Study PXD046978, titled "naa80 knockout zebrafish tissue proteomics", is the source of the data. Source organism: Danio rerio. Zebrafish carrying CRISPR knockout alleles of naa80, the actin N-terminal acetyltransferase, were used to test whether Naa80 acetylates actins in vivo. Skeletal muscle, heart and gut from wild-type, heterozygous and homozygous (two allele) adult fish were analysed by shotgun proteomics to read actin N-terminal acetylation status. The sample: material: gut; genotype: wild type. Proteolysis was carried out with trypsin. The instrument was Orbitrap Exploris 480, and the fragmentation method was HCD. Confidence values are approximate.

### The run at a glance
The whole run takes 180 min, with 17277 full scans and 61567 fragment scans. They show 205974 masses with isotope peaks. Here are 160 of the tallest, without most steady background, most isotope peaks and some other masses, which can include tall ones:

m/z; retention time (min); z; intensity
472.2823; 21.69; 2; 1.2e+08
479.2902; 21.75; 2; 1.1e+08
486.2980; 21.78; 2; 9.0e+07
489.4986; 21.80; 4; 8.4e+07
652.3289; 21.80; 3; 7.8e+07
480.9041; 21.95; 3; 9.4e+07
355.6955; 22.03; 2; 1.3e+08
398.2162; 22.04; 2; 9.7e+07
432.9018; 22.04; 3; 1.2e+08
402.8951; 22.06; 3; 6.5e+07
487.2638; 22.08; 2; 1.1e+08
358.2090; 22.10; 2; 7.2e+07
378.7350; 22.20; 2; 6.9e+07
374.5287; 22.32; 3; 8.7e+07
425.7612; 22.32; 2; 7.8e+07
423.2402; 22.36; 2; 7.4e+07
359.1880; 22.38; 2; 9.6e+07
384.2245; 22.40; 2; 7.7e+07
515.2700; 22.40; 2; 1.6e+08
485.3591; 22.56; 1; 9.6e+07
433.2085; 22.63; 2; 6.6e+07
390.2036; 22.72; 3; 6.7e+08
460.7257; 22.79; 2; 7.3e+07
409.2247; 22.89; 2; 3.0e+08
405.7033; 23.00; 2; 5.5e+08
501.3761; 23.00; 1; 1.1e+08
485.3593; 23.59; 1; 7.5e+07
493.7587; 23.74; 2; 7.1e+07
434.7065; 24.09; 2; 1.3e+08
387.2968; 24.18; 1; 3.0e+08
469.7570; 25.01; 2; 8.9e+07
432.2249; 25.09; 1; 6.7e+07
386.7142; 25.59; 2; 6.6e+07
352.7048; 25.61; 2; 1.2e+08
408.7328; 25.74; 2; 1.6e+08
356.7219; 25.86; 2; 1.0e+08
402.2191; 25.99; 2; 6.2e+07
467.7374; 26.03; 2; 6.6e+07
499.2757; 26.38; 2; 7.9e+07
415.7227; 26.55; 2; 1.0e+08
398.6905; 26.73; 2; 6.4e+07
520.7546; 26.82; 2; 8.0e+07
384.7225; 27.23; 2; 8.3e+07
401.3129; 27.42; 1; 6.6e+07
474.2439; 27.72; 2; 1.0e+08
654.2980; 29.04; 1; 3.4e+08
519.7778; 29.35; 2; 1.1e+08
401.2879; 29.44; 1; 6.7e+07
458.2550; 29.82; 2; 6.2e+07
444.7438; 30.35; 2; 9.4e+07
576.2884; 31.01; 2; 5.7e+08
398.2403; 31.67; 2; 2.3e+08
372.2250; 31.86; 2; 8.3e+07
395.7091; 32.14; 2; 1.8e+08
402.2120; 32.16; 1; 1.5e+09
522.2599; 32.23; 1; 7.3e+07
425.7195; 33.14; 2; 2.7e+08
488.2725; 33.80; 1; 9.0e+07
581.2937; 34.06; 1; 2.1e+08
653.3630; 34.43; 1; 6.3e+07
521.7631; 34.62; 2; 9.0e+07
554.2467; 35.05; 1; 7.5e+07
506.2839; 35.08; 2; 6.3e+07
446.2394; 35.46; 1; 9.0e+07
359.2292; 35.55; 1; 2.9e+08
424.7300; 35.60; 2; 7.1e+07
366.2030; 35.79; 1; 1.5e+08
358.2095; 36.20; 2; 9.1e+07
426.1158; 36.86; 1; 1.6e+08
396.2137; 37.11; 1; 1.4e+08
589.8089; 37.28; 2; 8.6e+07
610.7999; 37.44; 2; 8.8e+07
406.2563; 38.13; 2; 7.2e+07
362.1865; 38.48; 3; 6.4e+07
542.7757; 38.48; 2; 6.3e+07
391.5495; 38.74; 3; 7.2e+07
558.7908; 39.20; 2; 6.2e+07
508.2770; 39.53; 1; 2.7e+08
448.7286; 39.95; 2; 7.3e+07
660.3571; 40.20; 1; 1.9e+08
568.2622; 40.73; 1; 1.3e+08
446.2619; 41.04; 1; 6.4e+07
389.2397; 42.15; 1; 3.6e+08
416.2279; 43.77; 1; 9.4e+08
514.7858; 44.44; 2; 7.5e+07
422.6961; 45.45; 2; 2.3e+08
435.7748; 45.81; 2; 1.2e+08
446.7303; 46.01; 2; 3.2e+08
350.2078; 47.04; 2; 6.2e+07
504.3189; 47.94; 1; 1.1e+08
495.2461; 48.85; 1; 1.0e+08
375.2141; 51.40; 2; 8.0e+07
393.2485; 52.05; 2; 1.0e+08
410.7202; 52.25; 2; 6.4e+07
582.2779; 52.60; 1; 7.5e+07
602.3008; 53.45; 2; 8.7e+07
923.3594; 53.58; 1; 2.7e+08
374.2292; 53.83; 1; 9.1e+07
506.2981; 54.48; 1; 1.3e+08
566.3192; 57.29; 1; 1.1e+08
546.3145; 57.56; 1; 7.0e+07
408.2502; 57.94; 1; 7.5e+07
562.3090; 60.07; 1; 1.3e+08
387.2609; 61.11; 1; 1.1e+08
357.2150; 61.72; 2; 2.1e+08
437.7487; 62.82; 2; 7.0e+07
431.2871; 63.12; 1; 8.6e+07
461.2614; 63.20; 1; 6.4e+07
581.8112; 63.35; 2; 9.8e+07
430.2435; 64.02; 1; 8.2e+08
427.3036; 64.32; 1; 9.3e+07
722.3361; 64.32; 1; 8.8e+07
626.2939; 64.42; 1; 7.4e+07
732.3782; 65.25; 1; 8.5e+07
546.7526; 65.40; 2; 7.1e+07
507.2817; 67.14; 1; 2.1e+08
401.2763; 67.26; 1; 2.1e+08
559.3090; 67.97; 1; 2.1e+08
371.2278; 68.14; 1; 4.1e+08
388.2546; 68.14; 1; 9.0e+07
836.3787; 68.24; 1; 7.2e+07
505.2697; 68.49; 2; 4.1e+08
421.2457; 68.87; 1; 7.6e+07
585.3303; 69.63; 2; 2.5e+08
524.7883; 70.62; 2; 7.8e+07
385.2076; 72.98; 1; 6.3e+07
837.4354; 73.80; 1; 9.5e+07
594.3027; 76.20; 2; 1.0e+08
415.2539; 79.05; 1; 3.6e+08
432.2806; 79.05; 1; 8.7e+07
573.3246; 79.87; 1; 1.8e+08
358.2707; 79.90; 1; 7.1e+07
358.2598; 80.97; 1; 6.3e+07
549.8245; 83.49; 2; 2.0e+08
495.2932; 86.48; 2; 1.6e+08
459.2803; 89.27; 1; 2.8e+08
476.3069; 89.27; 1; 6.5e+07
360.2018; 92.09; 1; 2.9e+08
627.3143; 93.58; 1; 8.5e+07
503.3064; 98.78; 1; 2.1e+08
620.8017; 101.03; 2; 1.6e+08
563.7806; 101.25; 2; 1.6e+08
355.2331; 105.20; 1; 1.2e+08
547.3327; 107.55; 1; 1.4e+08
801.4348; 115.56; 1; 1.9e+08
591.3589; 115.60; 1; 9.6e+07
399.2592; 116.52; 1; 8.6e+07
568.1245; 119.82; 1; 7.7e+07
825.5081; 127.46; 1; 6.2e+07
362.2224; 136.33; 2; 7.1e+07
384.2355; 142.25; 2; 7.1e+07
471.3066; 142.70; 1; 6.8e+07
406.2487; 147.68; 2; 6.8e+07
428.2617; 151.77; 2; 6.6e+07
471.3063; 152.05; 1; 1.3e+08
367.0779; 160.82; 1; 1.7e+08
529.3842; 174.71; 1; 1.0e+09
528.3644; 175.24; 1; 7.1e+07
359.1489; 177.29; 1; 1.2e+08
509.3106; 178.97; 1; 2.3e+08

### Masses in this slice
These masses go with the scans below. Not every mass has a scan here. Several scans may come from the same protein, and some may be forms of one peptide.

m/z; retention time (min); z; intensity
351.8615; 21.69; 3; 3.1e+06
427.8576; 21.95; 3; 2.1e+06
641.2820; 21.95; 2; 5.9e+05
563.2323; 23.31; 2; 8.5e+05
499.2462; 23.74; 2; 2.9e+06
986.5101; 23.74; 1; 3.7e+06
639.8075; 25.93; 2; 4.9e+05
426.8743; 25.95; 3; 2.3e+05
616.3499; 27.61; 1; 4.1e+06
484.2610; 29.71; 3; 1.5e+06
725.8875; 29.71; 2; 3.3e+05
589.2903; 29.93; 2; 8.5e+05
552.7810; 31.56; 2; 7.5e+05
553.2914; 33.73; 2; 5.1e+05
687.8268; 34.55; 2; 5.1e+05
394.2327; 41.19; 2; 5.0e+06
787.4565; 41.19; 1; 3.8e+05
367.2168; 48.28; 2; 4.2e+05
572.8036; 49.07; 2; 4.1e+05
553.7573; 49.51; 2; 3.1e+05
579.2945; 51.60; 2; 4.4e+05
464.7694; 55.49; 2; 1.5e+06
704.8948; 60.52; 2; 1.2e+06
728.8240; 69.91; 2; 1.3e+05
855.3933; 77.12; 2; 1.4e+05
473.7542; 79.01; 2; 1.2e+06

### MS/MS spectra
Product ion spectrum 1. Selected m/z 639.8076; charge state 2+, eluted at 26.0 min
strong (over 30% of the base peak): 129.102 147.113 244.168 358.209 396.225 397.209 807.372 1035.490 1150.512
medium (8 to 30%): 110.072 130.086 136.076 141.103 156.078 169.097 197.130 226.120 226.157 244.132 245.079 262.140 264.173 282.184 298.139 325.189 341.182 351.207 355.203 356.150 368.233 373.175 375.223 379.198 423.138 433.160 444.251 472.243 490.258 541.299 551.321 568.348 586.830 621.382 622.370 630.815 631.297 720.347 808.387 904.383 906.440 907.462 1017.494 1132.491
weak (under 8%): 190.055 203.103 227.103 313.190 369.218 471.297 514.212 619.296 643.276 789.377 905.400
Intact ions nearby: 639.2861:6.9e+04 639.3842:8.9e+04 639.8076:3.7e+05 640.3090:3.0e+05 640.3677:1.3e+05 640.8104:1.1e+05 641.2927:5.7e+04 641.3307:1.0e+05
Annotated peaks:
m/z 147.113: y1 +K
m/z 262.140: y2 +D
m/z 375.223: y3 +L
m/z 490.258: y4 +D
m/z 619.296: y5 +E
m/z 720.347: y6 +T
m/z 807.372: y7 +S
m/z 906.440: y8 +V
m/z 1035.490: y9 +E
m/z 1150.512: y10 +D
m/z 244.132: b2 +KD
m/z 373.175: b3 +E
m/z 472.243: b4 +V
m/z 789.377: b7 +STE
m/z 904.383: b8 +D
m/z 1017.494: b9 +L
m/z 1132.491: b10 +D
m/z 129.102: y1-H2O
m/z 130.086: y1-NH3
m/z 226.120: b2-H2O
m/z 227.103: b2-NH3
m/z 356.150: b3-NH3
m/z 444.251: a4
m/z 631.297: parent-NH3++
m/z 433.160: internal STED
What it could be:
1. KDEVSTEDLDK 99%

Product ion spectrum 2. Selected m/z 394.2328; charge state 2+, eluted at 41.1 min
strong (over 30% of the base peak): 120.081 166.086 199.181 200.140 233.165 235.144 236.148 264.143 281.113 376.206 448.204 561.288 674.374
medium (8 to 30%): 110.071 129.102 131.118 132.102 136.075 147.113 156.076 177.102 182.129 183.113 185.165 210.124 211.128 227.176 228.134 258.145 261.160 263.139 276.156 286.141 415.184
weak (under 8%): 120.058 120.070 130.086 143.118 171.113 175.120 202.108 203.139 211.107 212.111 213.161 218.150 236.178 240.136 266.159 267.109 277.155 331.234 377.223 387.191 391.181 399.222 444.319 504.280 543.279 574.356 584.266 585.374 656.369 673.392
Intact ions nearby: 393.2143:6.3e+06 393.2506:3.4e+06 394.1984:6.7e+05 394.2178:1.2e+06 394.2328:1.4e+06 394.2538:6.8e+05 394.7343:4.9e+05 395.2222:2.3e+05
Annotated peaks:
m/z 147.113: y1 +K
m/z 276.156: y2 +E
m/z 391.181: y3 +D
m/z 448.204: y4 +G
m/z 561.288: y5 +L
m/z 674.374: y6 +L
m/z 227.176: b2 +LL
m/z 129.102: y1-H2O
m/z 130.086: y1-NH3
m/z 258.145: y2-H2O
m/z 543.279: y5-H2O
m/z 656.369: y6-H2O
m/z 199.181: a2
m/z 286.141: internal LGD
m/z 399.222: internal LLGD
m/z 415.184: internal LGDE
What it could be:
1. LLLGDEK 99%

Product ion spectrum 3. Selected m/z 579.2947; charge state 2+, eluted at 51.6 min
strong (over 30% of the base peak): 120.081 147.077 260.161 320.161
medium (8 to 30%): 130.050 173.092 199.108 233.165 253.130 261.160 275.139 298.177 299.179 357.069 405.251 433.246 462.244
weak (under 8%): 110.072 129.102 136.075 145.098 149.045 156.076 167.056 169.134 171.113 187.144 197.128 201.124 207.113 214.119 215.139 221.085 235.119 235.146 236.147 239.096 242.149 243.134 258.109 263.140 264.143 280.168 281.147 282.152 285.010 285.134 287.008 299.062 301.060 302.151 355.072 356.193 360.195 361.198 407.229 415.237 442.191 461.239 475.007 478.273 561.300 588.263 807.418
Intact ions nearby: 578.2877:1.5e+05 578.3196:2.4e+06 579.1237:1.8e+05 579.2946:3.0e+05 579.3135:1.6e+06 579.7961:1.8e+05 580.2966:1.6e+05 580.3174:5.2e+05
Annotated peaks:
m/z 147.077: y1 +Q
m/z 275.139: y2 +Q
m/z 588.263: y5 +PTD
m/z 215.139: b2 +TI
m/z 130.050: y1-NH3
m/z 258.109: y2-NH3
m/z 197.128: b2-H2O
m/z 187.144: a2
What it could be:
1. TIIQNPTDQQ 50%

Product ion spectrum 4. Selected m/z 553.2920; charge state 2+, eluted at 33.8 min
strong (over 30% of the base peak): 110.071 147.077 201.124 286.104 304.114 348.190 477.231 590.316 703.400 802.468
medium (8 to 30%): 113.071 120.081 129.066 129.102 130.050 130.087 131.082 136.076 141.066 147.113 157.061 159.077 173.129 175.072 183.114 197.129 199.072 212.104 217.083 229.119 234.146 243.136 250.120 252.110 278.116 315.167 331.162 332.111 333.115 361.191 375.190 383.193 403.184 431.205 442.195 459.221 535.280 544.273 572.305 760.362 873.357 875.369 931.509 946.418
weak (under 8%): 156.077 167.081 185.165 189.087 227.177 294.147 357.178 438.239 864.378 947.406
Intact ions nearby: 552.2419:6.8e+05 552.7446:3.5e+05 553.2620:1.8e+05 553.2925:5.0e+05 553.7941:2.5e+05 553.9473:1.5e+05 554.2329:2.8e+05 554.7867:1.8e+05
Annotated peaks:
m/z 147.113: y1 +K
m/z 234.146: y2 +S
m/z 348.190: y3 +N
m/z 477.231: y4 +E
m/z 590.316: y5 +L
m/z 703.400: y6 +I
m/z 802.468: y7 +V
m/z 931.509: y8 +E
m/z 175.072: b2 +SS
m/z 304.114: b3 +E
m/z 403.184: b4 +V
m/z 129.102: y1-H2O
m/z 130.087: y1-NH3
m/z 331.162: y3-NH3
m/z 459.221: y4-H2O
m/z 572.305: y5-H2O
m/z 157.061: b2-H2O
m/z 286.104: b3-H2O
m/z 147.077: a2
m/z 375.190: a4
m/z 189.087: internal SE-CO
m/z 199.072: internal SE-H2O
m/z 201.124: internal EV-CO
m/z 217.083: internal SE
m/z 227.177: internal IL
m/z 229.119: internal EV
m/z 243.136: internal LE
m/z 357.178: internal LEN
What it could be:
1. SSEVILENSK 99%

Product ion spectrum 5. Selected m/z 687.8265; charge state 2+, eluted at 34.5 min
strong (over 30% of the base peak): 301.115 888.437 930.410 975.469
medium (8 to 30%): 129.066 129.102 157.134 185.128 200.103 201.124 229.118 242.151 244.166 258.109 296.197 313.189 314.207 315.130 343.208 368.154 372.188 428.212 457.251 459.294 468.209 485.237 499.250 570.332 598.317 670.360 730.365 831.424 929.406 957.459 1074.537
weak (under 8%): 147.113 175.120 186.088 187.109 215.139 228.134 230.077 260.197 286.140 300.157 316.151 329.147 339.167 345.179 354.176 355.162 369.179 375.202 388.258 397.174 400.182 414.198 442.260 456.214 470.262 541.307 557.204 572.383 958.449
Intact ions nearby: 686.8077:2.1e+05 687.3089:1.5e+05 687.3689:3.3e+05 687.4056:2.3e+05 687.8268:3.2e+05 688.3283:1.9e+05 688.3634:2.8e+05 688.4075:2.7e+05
Annotated peaks:
m/z 175.120: y1 +R
m/z 343.208: y3 +PA
m/z 457.251: y4 +N
m/z 570.332: y5 +L
m/z 730.365: y6 +C[Carbamidomethyl]
m/z 831.424: y7 +T
m/z 888.437: y8 +G
m/z 975.469: y9 +S
m/z 1074.537: y10 +V
m/z 129.066: b2 +AG
m/z 186.088: b3 +G
m/z 301.115: b4 +D
m/z 400.182: b5 +V
m/z 957.459: y9-H2O
m/z 958.449: y9-NH3
m/z 372.188: a5
m/z 230.077: internal GGD
m/z 329.147: internal GGDV
m/z 345.179: internal VSGT
What it could be:
1. AGGDVSGTC[Carbamidomethyl]LNPAR 99%

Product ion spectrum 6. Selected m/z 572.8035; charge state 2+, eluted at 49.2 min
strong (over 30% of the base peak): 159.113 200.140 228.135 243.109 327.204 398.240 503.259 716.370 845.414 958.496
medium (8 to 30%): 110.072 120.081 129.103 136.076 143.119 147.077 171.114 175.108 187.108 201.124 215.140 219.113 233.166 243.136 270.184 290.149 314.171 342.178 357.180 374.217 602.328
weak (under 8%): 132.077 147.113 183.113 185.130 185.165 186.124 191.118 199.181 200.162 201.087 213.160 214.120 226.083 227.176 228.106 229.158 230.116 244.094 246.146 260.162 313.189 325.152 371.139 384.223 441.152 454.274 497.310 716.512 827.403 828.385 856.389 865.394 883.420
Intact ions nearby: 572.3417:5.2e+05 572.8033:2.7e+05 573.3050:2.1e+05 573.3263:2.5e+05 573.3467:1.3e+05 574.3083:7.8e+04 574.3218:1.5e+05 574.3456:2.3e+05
Annotated peaks:
m/z 374.217: y4
m/z 503.259: y5 +E
m/z 602.328: y6 +V
m/z 716.370: y7 +N
m/z 845.414: y8 +E
m/z 958.496: y9 +I
m/z 187.108: b2 +SV
m/z 827.403: y8-H2O
m/z 828.385: y8-NH3
m/z 159.113: a2
m/z 357.180: internal IEN
What it could be:
1. SVIENVEAAGR 99%

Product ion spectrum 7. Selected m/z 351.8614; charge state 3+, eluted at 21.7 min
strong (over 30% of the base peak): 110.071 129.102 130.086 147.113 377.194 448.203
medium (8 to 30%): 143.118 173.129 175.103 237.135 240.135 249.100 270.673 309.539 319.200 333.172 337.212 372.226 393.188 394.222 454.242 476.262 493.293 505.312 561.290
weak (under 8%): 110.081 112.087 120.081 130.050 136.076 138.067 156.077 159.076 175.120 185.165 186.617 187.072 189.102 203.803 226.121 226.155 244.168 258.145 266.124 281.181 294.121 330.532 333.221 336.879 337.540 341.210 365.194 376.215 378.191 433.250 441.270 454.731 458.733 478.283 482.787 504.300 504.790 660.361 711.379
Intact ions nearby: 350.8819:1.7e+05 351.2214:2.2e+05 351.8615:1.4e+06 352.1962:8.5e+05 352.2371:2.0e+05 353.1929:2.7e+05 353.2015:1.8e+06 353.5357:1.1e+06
Annotated peaks:
m/z 147.113: y1 +K
m/z 333.172: y3 +GE
m/z 448.203: y4 +D
m/z 561.290: y5 +I
m/z 660.361: y6 +V
m/z 394.222: b3 +KQH
m/z 493.293: b4 +V
m/z 454.242: b8++
m/z 129.102: y1-H2O
m/z 130.086: y1-NH3
m/z 258.145: y2-H2O
m/z 454.731: y8-NH3++
m/z 240.135: b2-NH3
m/z 120.081: b2-H2O++
m/z 376.215: b3-H2O
m/z 377.194: b3-NH3
m/z 189.102: b3-NH3++
m/z 476.262: b4-NH3
m/z 159.076: internal GE-CO
m/z 187.072: internal GE
m/z 237.135: internal HV
m/z 266.124: internal QH
m/z 365.194: internal QHV
m/z 478.283: internal QHVI
m/z 110.071: imm(H)
What it could be:
1. KQHVIDGEK 99%

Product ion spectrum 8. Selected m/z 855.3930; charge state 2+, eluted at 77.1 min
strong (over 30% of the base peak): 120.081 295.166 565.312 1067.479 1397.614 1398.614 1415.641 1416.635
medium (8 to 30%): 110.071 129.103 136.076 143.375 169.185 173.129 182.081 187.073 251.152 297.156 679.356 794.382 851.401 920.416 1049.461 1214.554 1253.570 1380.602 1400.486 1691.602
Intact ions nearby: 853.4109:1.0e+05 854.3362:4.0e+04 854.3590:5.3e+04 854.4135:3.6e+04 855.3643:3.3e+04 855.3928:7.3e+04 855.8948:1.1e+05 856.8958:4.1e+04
Annotated peaks:
m/z 920.416: y7
m/z 1049.461: y8 +E
What it could be:
1. KDEVSTEDLDKNC[Carbamidomethyl]R as its M+1 isotope 60%

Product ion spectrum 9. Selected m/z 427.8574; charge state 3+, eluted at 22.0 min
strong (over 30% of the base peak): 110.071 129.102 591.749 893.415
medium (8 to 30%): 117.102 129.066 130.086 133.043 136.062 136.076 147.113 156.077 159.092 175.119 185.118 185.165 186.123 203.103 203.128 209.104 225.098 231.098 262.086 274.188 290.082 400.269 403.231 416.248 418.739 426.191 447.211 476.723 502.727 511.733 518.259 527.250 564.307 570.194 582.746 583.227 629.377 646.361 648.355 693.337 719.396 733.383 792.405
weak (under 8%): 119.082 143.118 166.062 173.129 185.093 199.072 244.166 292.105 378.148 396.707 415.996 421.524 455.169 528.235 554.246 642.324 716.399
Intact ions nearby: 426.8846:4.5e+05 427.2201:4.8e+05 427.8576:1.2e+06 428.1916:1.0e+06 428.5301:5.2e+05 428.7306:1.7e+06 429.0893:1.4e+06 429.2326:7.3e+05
Annotated peaks:
m/z 175.119: y1 +R
m/z 274.188: y2 +V
m/z 403.231: y3 +E
m/z 518.259: y4 +D
m/z 733.383: y6 +SK
m/z 893.415: y7 +C[Carbamidomethyl]
m/z 447.211: y7++
m/z 511.733: y8++ +E
m/z 591.749: y9++ +C[Carbamidomethyl]
m/z 502.727: y8-H2O++
m/z 582.746: y9-H2O++
m/z 133.043: imm(C(cam))
What it could be:
1. VC[Carbamidomethyl]EC[Carbamidomethyl]SKDEVR 99%

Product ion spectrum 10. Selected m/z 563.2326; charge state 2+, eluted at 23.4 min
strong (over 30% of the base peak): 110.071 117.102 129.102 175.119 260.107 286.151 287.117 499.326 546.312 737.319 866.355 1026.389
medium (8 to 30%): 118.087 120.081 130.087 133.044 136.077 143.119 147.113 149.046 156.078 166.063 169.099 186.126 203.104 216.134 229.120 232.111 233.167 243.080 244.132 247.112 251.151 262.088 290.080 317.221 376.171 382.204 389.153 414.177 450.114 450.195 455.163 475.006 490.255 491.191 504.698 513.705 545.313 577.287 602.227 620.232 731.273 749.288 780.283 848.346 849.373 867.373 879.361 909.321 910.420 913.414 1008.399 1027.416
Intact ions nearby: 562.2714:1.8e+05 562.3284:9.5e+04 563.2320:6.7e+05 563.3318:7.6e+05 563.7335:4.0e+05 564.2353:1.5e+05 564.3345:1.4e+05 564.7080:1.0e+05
Compared with scan 9, the neutral mass is about 156.10 Da lighter. Shifted by that mass, divided by the ion's charge: scan 9's y2 to 118.087 (y1 here), y6 to 577.287 (y5 here), y7 to 737.319 (y6 here), y9++ to 513.705 (y8++ here).
Annotated peaks:
m/z 118.087: y1 +V
m/z 490.255: y4 +KDE
m/z 577.287: y5 +S
m/z 737.319: y6 +C[Carbamidomethyl]
m/z 866.355: y7 +E
m/z 1026.389: y8 +C[Carbamidomethyl]
m/z 513.705: y8++
m/z 260.107: b2 +VC[Carbamidomethyl]
m/z 389.153: b3 +E
m/z 1008.399: b8
m/z 504.698: b8++
m/z 229.120: y2-H2O
m/z 848.346: y7-H2O
m/z 232.111: a2
m/z 376.171: internal C[Carbamidomethyl]SK
m/z 450.114: internal C[Carbamidomethyl]EC[Carbamidomethyl]
m/z 133.044: imm(C(cam))
What it could be:
1. VC[Carbamidomethyl]EC[Carbamidomethyl]SKDEV 99%

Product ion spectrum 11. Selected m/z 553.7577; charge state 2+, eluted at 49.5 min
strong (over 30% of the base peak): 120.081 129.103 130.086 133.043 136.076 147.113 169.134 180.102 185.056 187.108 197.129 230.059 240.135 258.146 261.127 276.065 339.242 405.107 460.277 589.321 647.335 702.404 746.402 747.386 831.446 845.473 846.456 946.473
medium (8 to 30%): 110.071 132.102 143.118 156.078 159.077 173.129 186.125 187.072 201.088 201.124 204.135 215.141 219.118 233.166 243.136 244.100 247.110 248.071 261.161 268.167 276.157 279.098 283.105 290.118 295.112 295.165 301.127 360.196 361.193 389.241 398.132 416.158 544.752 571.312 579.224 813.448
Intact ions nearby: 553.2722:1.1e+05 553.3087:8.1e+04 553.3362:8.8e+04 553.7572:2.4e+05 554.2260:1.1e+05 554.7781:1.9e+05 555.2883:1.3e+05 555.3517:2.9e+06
Annotated peaks:
m/z 147.113: y1 +K
m/z 276.157: y2 +E
m/z 389.241: y3 +L
m/z 460.277: y4 +A
m/z 589.321: y5 +E
m/z 295.165: y5++
m/z 702.404: y6 +I
m/z 831.446: y7 +E
m/z 946.473: y8 +D
m/z 276.065: b2 +C[Carbamidomethyl]D
m/z 405.107: b3 +E
m/z 129.103: y1-H2O
m/z 130.086: y1-NH3
m/z 258.146: y2-H2O
m/z 571.312: y5-H2O
m/z 133.043: a1
m/z 248.071: a2
m/z 544.752: parent-H2O++
What it could be:
1. C[Carbamidomethyl]DEIEALEK 99%

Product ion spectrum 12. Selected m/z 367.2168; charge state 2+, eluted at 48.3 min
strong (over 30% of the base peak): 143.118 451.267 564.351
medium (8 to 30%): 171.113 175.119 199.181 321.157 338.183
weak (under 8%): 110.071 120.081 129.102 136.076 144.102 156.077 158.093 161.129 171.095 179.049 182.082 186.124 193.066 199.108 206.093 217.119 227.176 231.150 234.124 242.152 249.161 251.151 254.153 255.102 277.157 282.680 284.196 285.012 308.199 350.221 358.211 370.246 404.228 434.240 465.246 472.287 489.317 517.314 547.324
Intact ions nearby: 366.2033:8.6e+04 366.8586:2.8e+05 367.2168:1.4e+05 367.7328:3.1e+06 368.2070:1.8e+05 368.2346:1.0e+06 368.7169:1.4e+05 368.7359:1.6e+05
Annotated peaks: no assignments
What it could be: unidentified

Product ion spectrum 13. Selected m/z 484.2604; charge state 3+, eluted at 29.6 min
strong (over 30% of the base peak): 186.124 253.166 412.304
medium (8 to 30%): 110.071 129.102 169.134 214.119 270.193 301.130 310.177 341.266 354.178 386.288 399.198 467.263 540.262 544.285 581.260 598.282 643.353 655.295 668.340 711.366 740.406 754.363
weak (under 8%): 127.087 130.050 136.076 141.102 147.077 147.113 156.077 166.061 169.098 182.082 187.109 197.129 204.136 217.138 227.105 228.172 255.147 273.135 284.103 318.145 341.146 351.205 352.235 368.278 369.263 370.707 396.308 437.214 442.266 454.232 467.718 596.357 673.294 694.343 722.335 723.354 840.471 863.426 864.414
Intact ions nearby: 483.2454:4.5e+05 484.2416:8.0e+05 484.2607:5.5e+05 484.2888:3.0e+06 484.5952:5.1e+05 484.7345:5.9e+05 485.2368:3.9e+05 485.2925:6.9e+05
Annotated peaks:
m/z 544.285: y5
m/z 643.353: y6 +V
m/z 740.406: y7 +P
m/z 370.707: y7++
m/z 598.282: b5
m/z 711.366: b6 +I
m/z 255.147: y2-NH3
m/z 169.098: b3-H2O++
m/z 581.260: b5-NH3
m/z 694.343: b6-NH3
What it could be:
1. KEPENIPVGTNPR 85%

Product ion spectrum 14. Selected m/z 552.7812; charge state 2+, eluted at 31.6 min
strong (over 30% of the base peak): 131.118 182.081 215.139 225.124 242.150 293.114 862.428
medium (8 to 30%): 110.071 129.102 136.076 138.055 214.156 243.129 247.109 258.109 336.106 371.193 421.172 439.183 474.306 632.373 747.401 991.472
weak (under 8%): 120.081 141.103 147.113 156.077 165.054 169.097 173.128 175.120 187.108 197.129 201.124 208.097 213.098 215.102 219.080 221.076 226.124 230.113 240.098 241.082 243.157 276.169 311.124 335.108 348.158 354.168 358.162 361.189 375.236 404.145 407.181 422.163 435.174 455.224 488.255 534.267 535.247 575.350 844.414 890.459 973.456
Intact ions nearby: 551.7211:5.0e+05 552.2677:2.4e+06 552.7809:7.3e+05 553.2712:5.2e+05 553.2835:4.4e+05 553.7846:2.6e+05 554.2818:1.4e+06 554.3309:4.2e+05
Annotated peaks:
m/z 175.120: y1 +R
m/z 276.169: y2 +T
m/z 375.236: y3 +V
m/z 474.306: y4 +V
m/z 575.350: y5 +T
m/z 632.373: y6 +G
m/z 747.401: y7 +D
m/z 862.428: y8 +D
m/z 991.472: y9 +E
m/z 358.162: b3 +LED
m/z 844.414: y8-H2O
m/z 973.456: y9-H2O
m/z 225.124: b2-H2O
m/z 215.139: a2
What it could be:
1. LEDDGTVVTR 99%

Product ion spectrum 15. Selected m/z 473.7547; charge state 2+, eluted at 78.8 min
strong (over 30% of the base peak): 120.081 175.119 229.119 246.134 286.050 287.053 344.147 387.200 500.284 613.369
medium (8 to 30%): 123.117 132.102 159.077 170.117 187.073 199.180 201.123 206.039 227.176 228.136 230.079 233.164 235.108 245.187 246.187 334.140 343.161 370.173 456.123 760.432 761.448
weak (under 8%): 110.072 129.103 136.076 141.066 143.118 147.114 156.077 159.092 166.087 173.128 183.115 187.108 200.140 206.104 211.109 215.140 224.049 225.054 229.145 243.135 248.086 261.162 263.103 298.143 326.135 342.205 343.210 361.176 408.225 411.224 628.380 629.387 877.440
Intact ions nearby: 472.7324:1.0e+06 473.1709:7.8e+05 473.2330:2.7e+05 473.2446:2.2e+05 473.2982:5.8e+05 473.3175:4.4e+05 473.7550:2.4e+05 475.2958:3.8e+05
Annotated peaks:
m/z 175.119: y1 +R
m/z 387.200: y3 +PD
m/z 500.284: y4 +L
m/z 613.369: y5 +L
m/z 760.432: y6 +F
m/z 187.073: b2 +AD
m/z 334.140: b3 +F
m/z 370.173: y3-NH3
m/z 159.077: a2
m/z 120.081: imm(F)
What it could be:
1. ADFLLPDR 80%

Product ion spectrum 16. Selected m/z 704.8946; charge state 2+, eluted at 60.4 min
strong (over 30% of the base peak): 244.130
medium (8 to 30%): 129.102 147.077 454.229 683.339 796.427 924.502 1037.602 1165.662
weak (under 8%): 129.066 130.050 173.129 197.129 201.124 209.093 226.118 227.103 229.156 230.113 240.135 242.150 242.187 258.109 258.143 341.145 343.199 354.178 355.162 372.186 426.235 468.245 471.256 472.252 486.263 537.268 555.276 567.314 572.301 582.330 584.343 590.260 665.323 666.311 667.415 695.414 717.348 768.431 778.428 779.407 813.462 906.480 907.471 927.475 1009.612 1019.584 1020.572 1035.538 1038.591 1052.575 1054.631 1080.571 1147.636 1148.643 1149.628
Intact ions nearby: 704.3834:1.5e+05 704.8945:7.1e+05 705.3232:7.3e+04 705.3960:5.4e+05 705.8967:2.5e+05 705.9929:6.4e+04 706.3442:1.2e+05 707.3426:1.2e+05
Annotated peaks:
m/z 147.077: y1 +Q
m/z 244.130: y2 +P
m/z 372.186: y3 +Q
m/z 242.187: b2 +LK
m/z 582.330: b5 +PDQ
m/z 695.414: b6 +I
m/z 1037.602: b9 +TQI
m/z 1165.662: b10 +Q
m/z 129.066: y1-H2O
m/z 130.050: y1-NH3
m/z 226.118: y2-H2O
m/z 227.103: y2-NH3
m/z 354.178: y3-H2O
m/z 355.162: y3-NH3
m/z 468.245: y4-NH3
m/z 1019.584: b9-H2O
m/z 1020.572: b9-NH3
m/z 1148.643: b10-NH3
m/z 667.415: a6
m/z 1009.612: a9
m/z 230.113: internal TQ
m/z 242.150: internal QI
m/z 341.145: internal PDQ
m/z 343.199: internal QIT
m/z 454.229: internal PDQI
m/z 471.256: internal QITQ
m/z 555.276: internal PDQIT
m/z 683.339: internal PDQITQ
What it could be:
1. LKPDQITQIQPQ 99%

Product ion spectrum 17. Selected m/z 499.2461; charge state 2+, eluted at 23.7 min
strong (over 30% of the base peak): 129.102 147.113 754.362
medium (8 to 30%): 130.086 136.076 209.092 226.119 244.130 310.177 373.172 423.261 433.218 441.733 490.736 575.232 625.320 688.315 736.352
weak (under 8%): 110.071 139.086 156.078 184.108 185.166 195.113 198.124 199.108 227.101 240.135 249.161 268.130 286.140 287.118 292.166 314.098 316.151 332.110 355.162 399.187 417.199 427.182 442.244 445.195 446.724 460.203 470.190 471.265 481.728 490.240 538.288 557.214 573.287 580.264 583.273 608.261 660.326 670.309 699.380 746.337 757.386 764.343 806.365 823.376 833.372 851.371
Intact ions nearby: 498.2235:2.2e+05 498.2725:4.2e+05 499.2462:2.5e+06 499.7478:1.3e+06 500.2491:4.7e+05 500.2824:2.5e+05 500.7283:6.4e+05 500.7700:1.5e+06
Annotated peaks:
m/z 147.113: y1 +K
m/z 310.177: y2 +Y
m/z 423.261: y3 +L
m/z 538.288: y4 +D
m/z 625.320: y5 +S
m/z 754.362: y6 +E
m/z 441.733: y7++ +K
m/z 244.130: b2 +DK
m/z 373.172: b3 +E
m/z 460.203: b4 +S
m/z 575.232: b5 +D
m/z 688.315: b6 +L
m/z 129.102: y1-H2O
m/z 130.086: y1-NH3
m/z 292.166: y2-H2O
m/z 736.352: y6-H2O
m/z 433.218: y7-NH3++
m/z 226.119: b2-H2O
m/z 227.101: b2-NH3
m/z 355.162: b3-H2O
m/z 670.309: b6-H2O
m/z 833.372: b7-H2O
m/z 490.240: parent-H2O++
m/z 490.736: parent-NH3++
m/z 314.098: internal ESD-H2O
m/z 316.151: internal SDL
m/z 332.110: internal ESD
m/z 445.195: internal ESDL
m/z 136.076: imm(Y)
What it could be:
1. DKESDLYK 99%

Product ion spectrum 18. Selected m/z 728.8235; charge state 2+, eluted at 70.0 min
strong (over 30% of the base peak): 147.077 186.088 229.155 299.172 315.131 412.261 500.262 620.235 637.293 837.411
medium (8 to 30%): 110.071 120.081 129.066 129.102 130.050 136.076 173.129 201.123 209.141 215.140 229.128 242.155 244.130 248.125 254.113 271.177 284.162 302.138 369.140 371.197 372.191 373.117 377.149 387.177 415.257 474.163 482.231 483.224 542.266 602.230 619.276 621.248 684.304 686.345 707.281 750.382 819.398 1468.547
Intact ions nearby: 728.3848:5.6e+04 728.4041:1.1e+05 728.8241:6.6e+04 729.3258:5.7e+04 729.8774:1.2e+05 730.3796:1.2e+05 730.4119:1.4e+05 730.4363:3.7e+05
Annotated peaks:
m/z 147.077: y1 +Q
m/z 248.125: y2 +T
m/z 620.235: y5 +PC[Carbamidomethyl]D
m/z 637.293: b6
m/z 750.382: b7 +L
m/z 837.411: b8 +S
m/z 129.066: y1-H2O
m/z 130.050: y1-NH3
m/z 602.230: y5-H2O
m/z 819.398: b8-H2O
m/z 209.141: a2
m/z 373.117: internal PC[Carbamidomethyl]D
m/z 474.163: internal PC[Carbamidomethyl]DT
m/z 110.071: imm(H)
What it could be:
1. HVDIGDLSPC[Carbamidomethyl]DTQ 90%

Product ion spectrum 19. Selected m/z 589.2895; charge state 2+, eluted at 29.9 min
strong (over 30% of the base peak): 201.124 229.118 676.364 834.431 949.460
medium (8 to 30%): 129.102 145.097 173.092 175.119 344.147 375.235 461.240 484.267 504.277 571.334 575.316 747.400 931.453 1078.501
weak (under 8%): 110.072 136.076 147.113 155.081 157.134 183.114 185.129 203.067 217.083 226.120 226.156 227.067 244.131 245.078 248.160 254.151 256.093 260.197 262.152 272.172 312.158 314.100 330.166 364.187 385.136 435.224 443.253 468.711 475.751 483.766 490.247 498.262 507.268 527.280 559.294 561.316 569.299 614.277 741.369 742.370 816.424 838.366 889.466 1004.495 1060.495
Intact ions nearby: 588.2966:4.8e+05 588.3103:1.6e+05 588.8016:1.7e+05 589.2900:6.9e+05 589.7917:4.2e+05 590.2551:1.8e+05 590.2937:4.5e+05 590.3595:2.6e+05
Annotated peaks:
m/z 175.119: y1 +R
m/z 262.152: y2 +S
m/z 375.235: y3 +I
m/z 504.277: y4 +E
m/z 575.316: y5 +A
m/z 676.364: y6 +T
m/z 747.400: y7 +A
m/z 834.431: y8 +S
m/z 949.460: y9 +D
m/z 1078.501: y10 +E
m/z 229.118: b2 +VE
m/z 344.147: b3 +D
m/z 816.424: y8-H2O
m/z 931.453: y9-H2O
m/z 1060.495: y10-H2O
m/z 201.124: a2
m/z 145.097: internal AT-CO
m/z 155.081: internal AT-H2O
m/z 173.092: internal AT
m/z 203.067: internal DS
m/z 217.083: internal ED-CO
m/z 226.120: internal ATA-H2O
m/z 227.067: internal ED-H2O
m/z 244.131: internal ATA
m/z 245.078: internal ED
m/z 312.158: internal EIS-H2O
m/z 330.166: internal EIS
What it could be:
1. VEDSATAEISR 99%

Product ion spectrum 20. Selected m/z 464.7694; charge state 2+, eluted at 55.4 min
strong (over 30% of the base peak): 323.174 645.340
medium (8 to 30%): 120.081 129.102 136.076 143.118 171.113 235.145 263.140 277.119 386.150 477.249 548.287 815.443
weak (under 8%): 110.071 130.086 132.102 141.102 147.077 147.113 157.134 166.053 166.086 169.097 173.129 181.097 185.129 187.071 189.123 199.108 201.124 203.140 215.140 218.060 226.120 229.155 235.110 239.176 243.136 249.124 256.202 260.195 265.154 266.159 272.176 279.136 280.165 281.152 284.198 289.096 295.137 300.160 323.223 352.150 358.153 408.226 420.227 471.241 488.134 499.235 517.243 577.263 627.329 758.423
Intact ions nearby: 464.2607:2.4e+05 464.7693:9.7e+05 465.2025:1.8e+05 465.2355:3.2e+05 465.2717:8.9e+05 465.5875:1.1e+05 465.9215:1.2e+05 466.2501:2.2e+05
Annotated peaks:
m/z 147.113: y1 +K
m/z 260.195: y2 +I
m/z 420.227: y3 +C[Carbamidomethyl]
m/z 477.249: y4 +G
m/z 548.287: y5 +A
m/z 645.340: y6 +P
m/z 323.174: y6++
m/z 758.423: y7 +L
m/z 815.443: y8 +G
m/z 408.226: y8++
m/z 171.113: b2 +LG
m/z 284.198: b3 +L
m/z 129.102: y1-H2O
m/z 130.086: y1-NH3
m/z 143.118: a2
m/z 256.202: a3
m/z 141.102: internal PA-CO
m/z 169.097: internal PA
m/z 218.060: internal GC[Carbamidomethyl]
m/z 226.120: internal PAG
m/z 289.096: internal AGC[Carbamidomethyl]
m/z 386.150: internal PAGC[Carbamidomethyl]
m/z 499.235: internal PAGC[Carbamidomethyl]I
What it could be:
1. LGLPAGC[Carbamidomethyl]IK 99%

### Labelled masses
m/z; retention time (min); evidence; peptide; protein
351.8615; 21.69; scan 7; KQHVIDGEK; pa2g4b
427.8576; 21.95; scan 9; VC[Carbamidomethyl]EC[Carbamidomethyl]SKDEVR; itgb1b
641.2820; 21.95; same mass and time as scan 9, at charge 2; VC[Carbamidomethyl]EC[Carbamidomethyl]SKDEVR; itgb1b
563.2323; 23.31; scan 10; VC[Carbamidomethyl]EC[Carbamidomethyl]SKDEV; itgb1b
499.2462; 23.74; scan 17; DKESDLYK; ugl
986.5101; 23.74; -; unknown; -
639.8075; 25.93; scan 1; KDEVSTEDLDK; a variant or close relative of itgb1b
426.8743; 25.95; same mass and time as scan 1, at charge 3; KDEVSTEDLDK; a variant or close relative of itgb1b
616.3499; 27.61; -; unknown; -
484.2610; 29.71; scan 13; KEPENIPVGTNPR; serpinc1
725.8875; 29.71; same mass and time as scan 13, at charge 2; KEPENIPVGTNPR; serpinc1
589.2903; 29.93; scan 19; VEDSATAEISR; ugl
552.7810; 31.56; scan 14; LEDDGTVVTR; ugl
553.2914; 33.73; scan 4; SSEVILENSK; itgb1b
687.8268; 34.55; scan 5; AGGDVSGTC[Carbamidomethyl]LNPAR; aqp8a.2
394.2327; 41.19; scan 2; LLLGDEK; aqp8a.2
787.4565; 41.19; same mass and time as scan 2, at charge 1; LLLGDEK; aqp8a.2
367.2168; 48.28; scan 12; unknown; -
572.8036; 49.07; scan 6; SVIENVEAAGR; aqp8a.2
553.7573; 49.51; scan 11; C[Carbamidomethyl]DEIEALEK; itgb1b
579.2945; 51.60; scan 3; TIIQNPTDQQ (uncertain); pa2g4b, if the peptide is right
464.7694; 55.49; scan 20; LGLPAGC[Carbamidomethyl]IK; ugl
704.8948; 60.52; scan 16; LKPDQITQIQPQ; itgb1b
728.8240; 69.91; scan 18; HVDIGDLSPC[Carbamidomethyl]DTQ; ugl
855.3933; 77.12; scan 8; KDEVSTEDLDKNC[Carbamidomethyl]R as its M+1 isotope (uncertain); a variant or close relative of itgb1b, if the peptide is right
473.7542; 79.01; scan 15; ADFLLPDR (uncertain); ugl, if the peptide is right

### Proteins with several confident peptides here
- Scans 1, 4, 9, 10, 11 and 16: 6 peptides of Integrin beta (itgb1b, Q3YAA0) or of its close relatives. Scan 8 may belong here too.
- Scans 2, 5 and 6: 3 peptides of Aquaporin-8a.2 (aqp8a.2, A1L2B1). These scans cover residues 53-63, 198-211 and 245-251 of its 257 residues.
- Scans 14, 17, 18, 19 and 20: 5 peptides of malate synthase (ugl, A0A0R4IAX5). These scans cover residues 92-104, 232-240, 335-342, 442-452 and 465-474 of its 549 residues. Scan 15 may belong here too.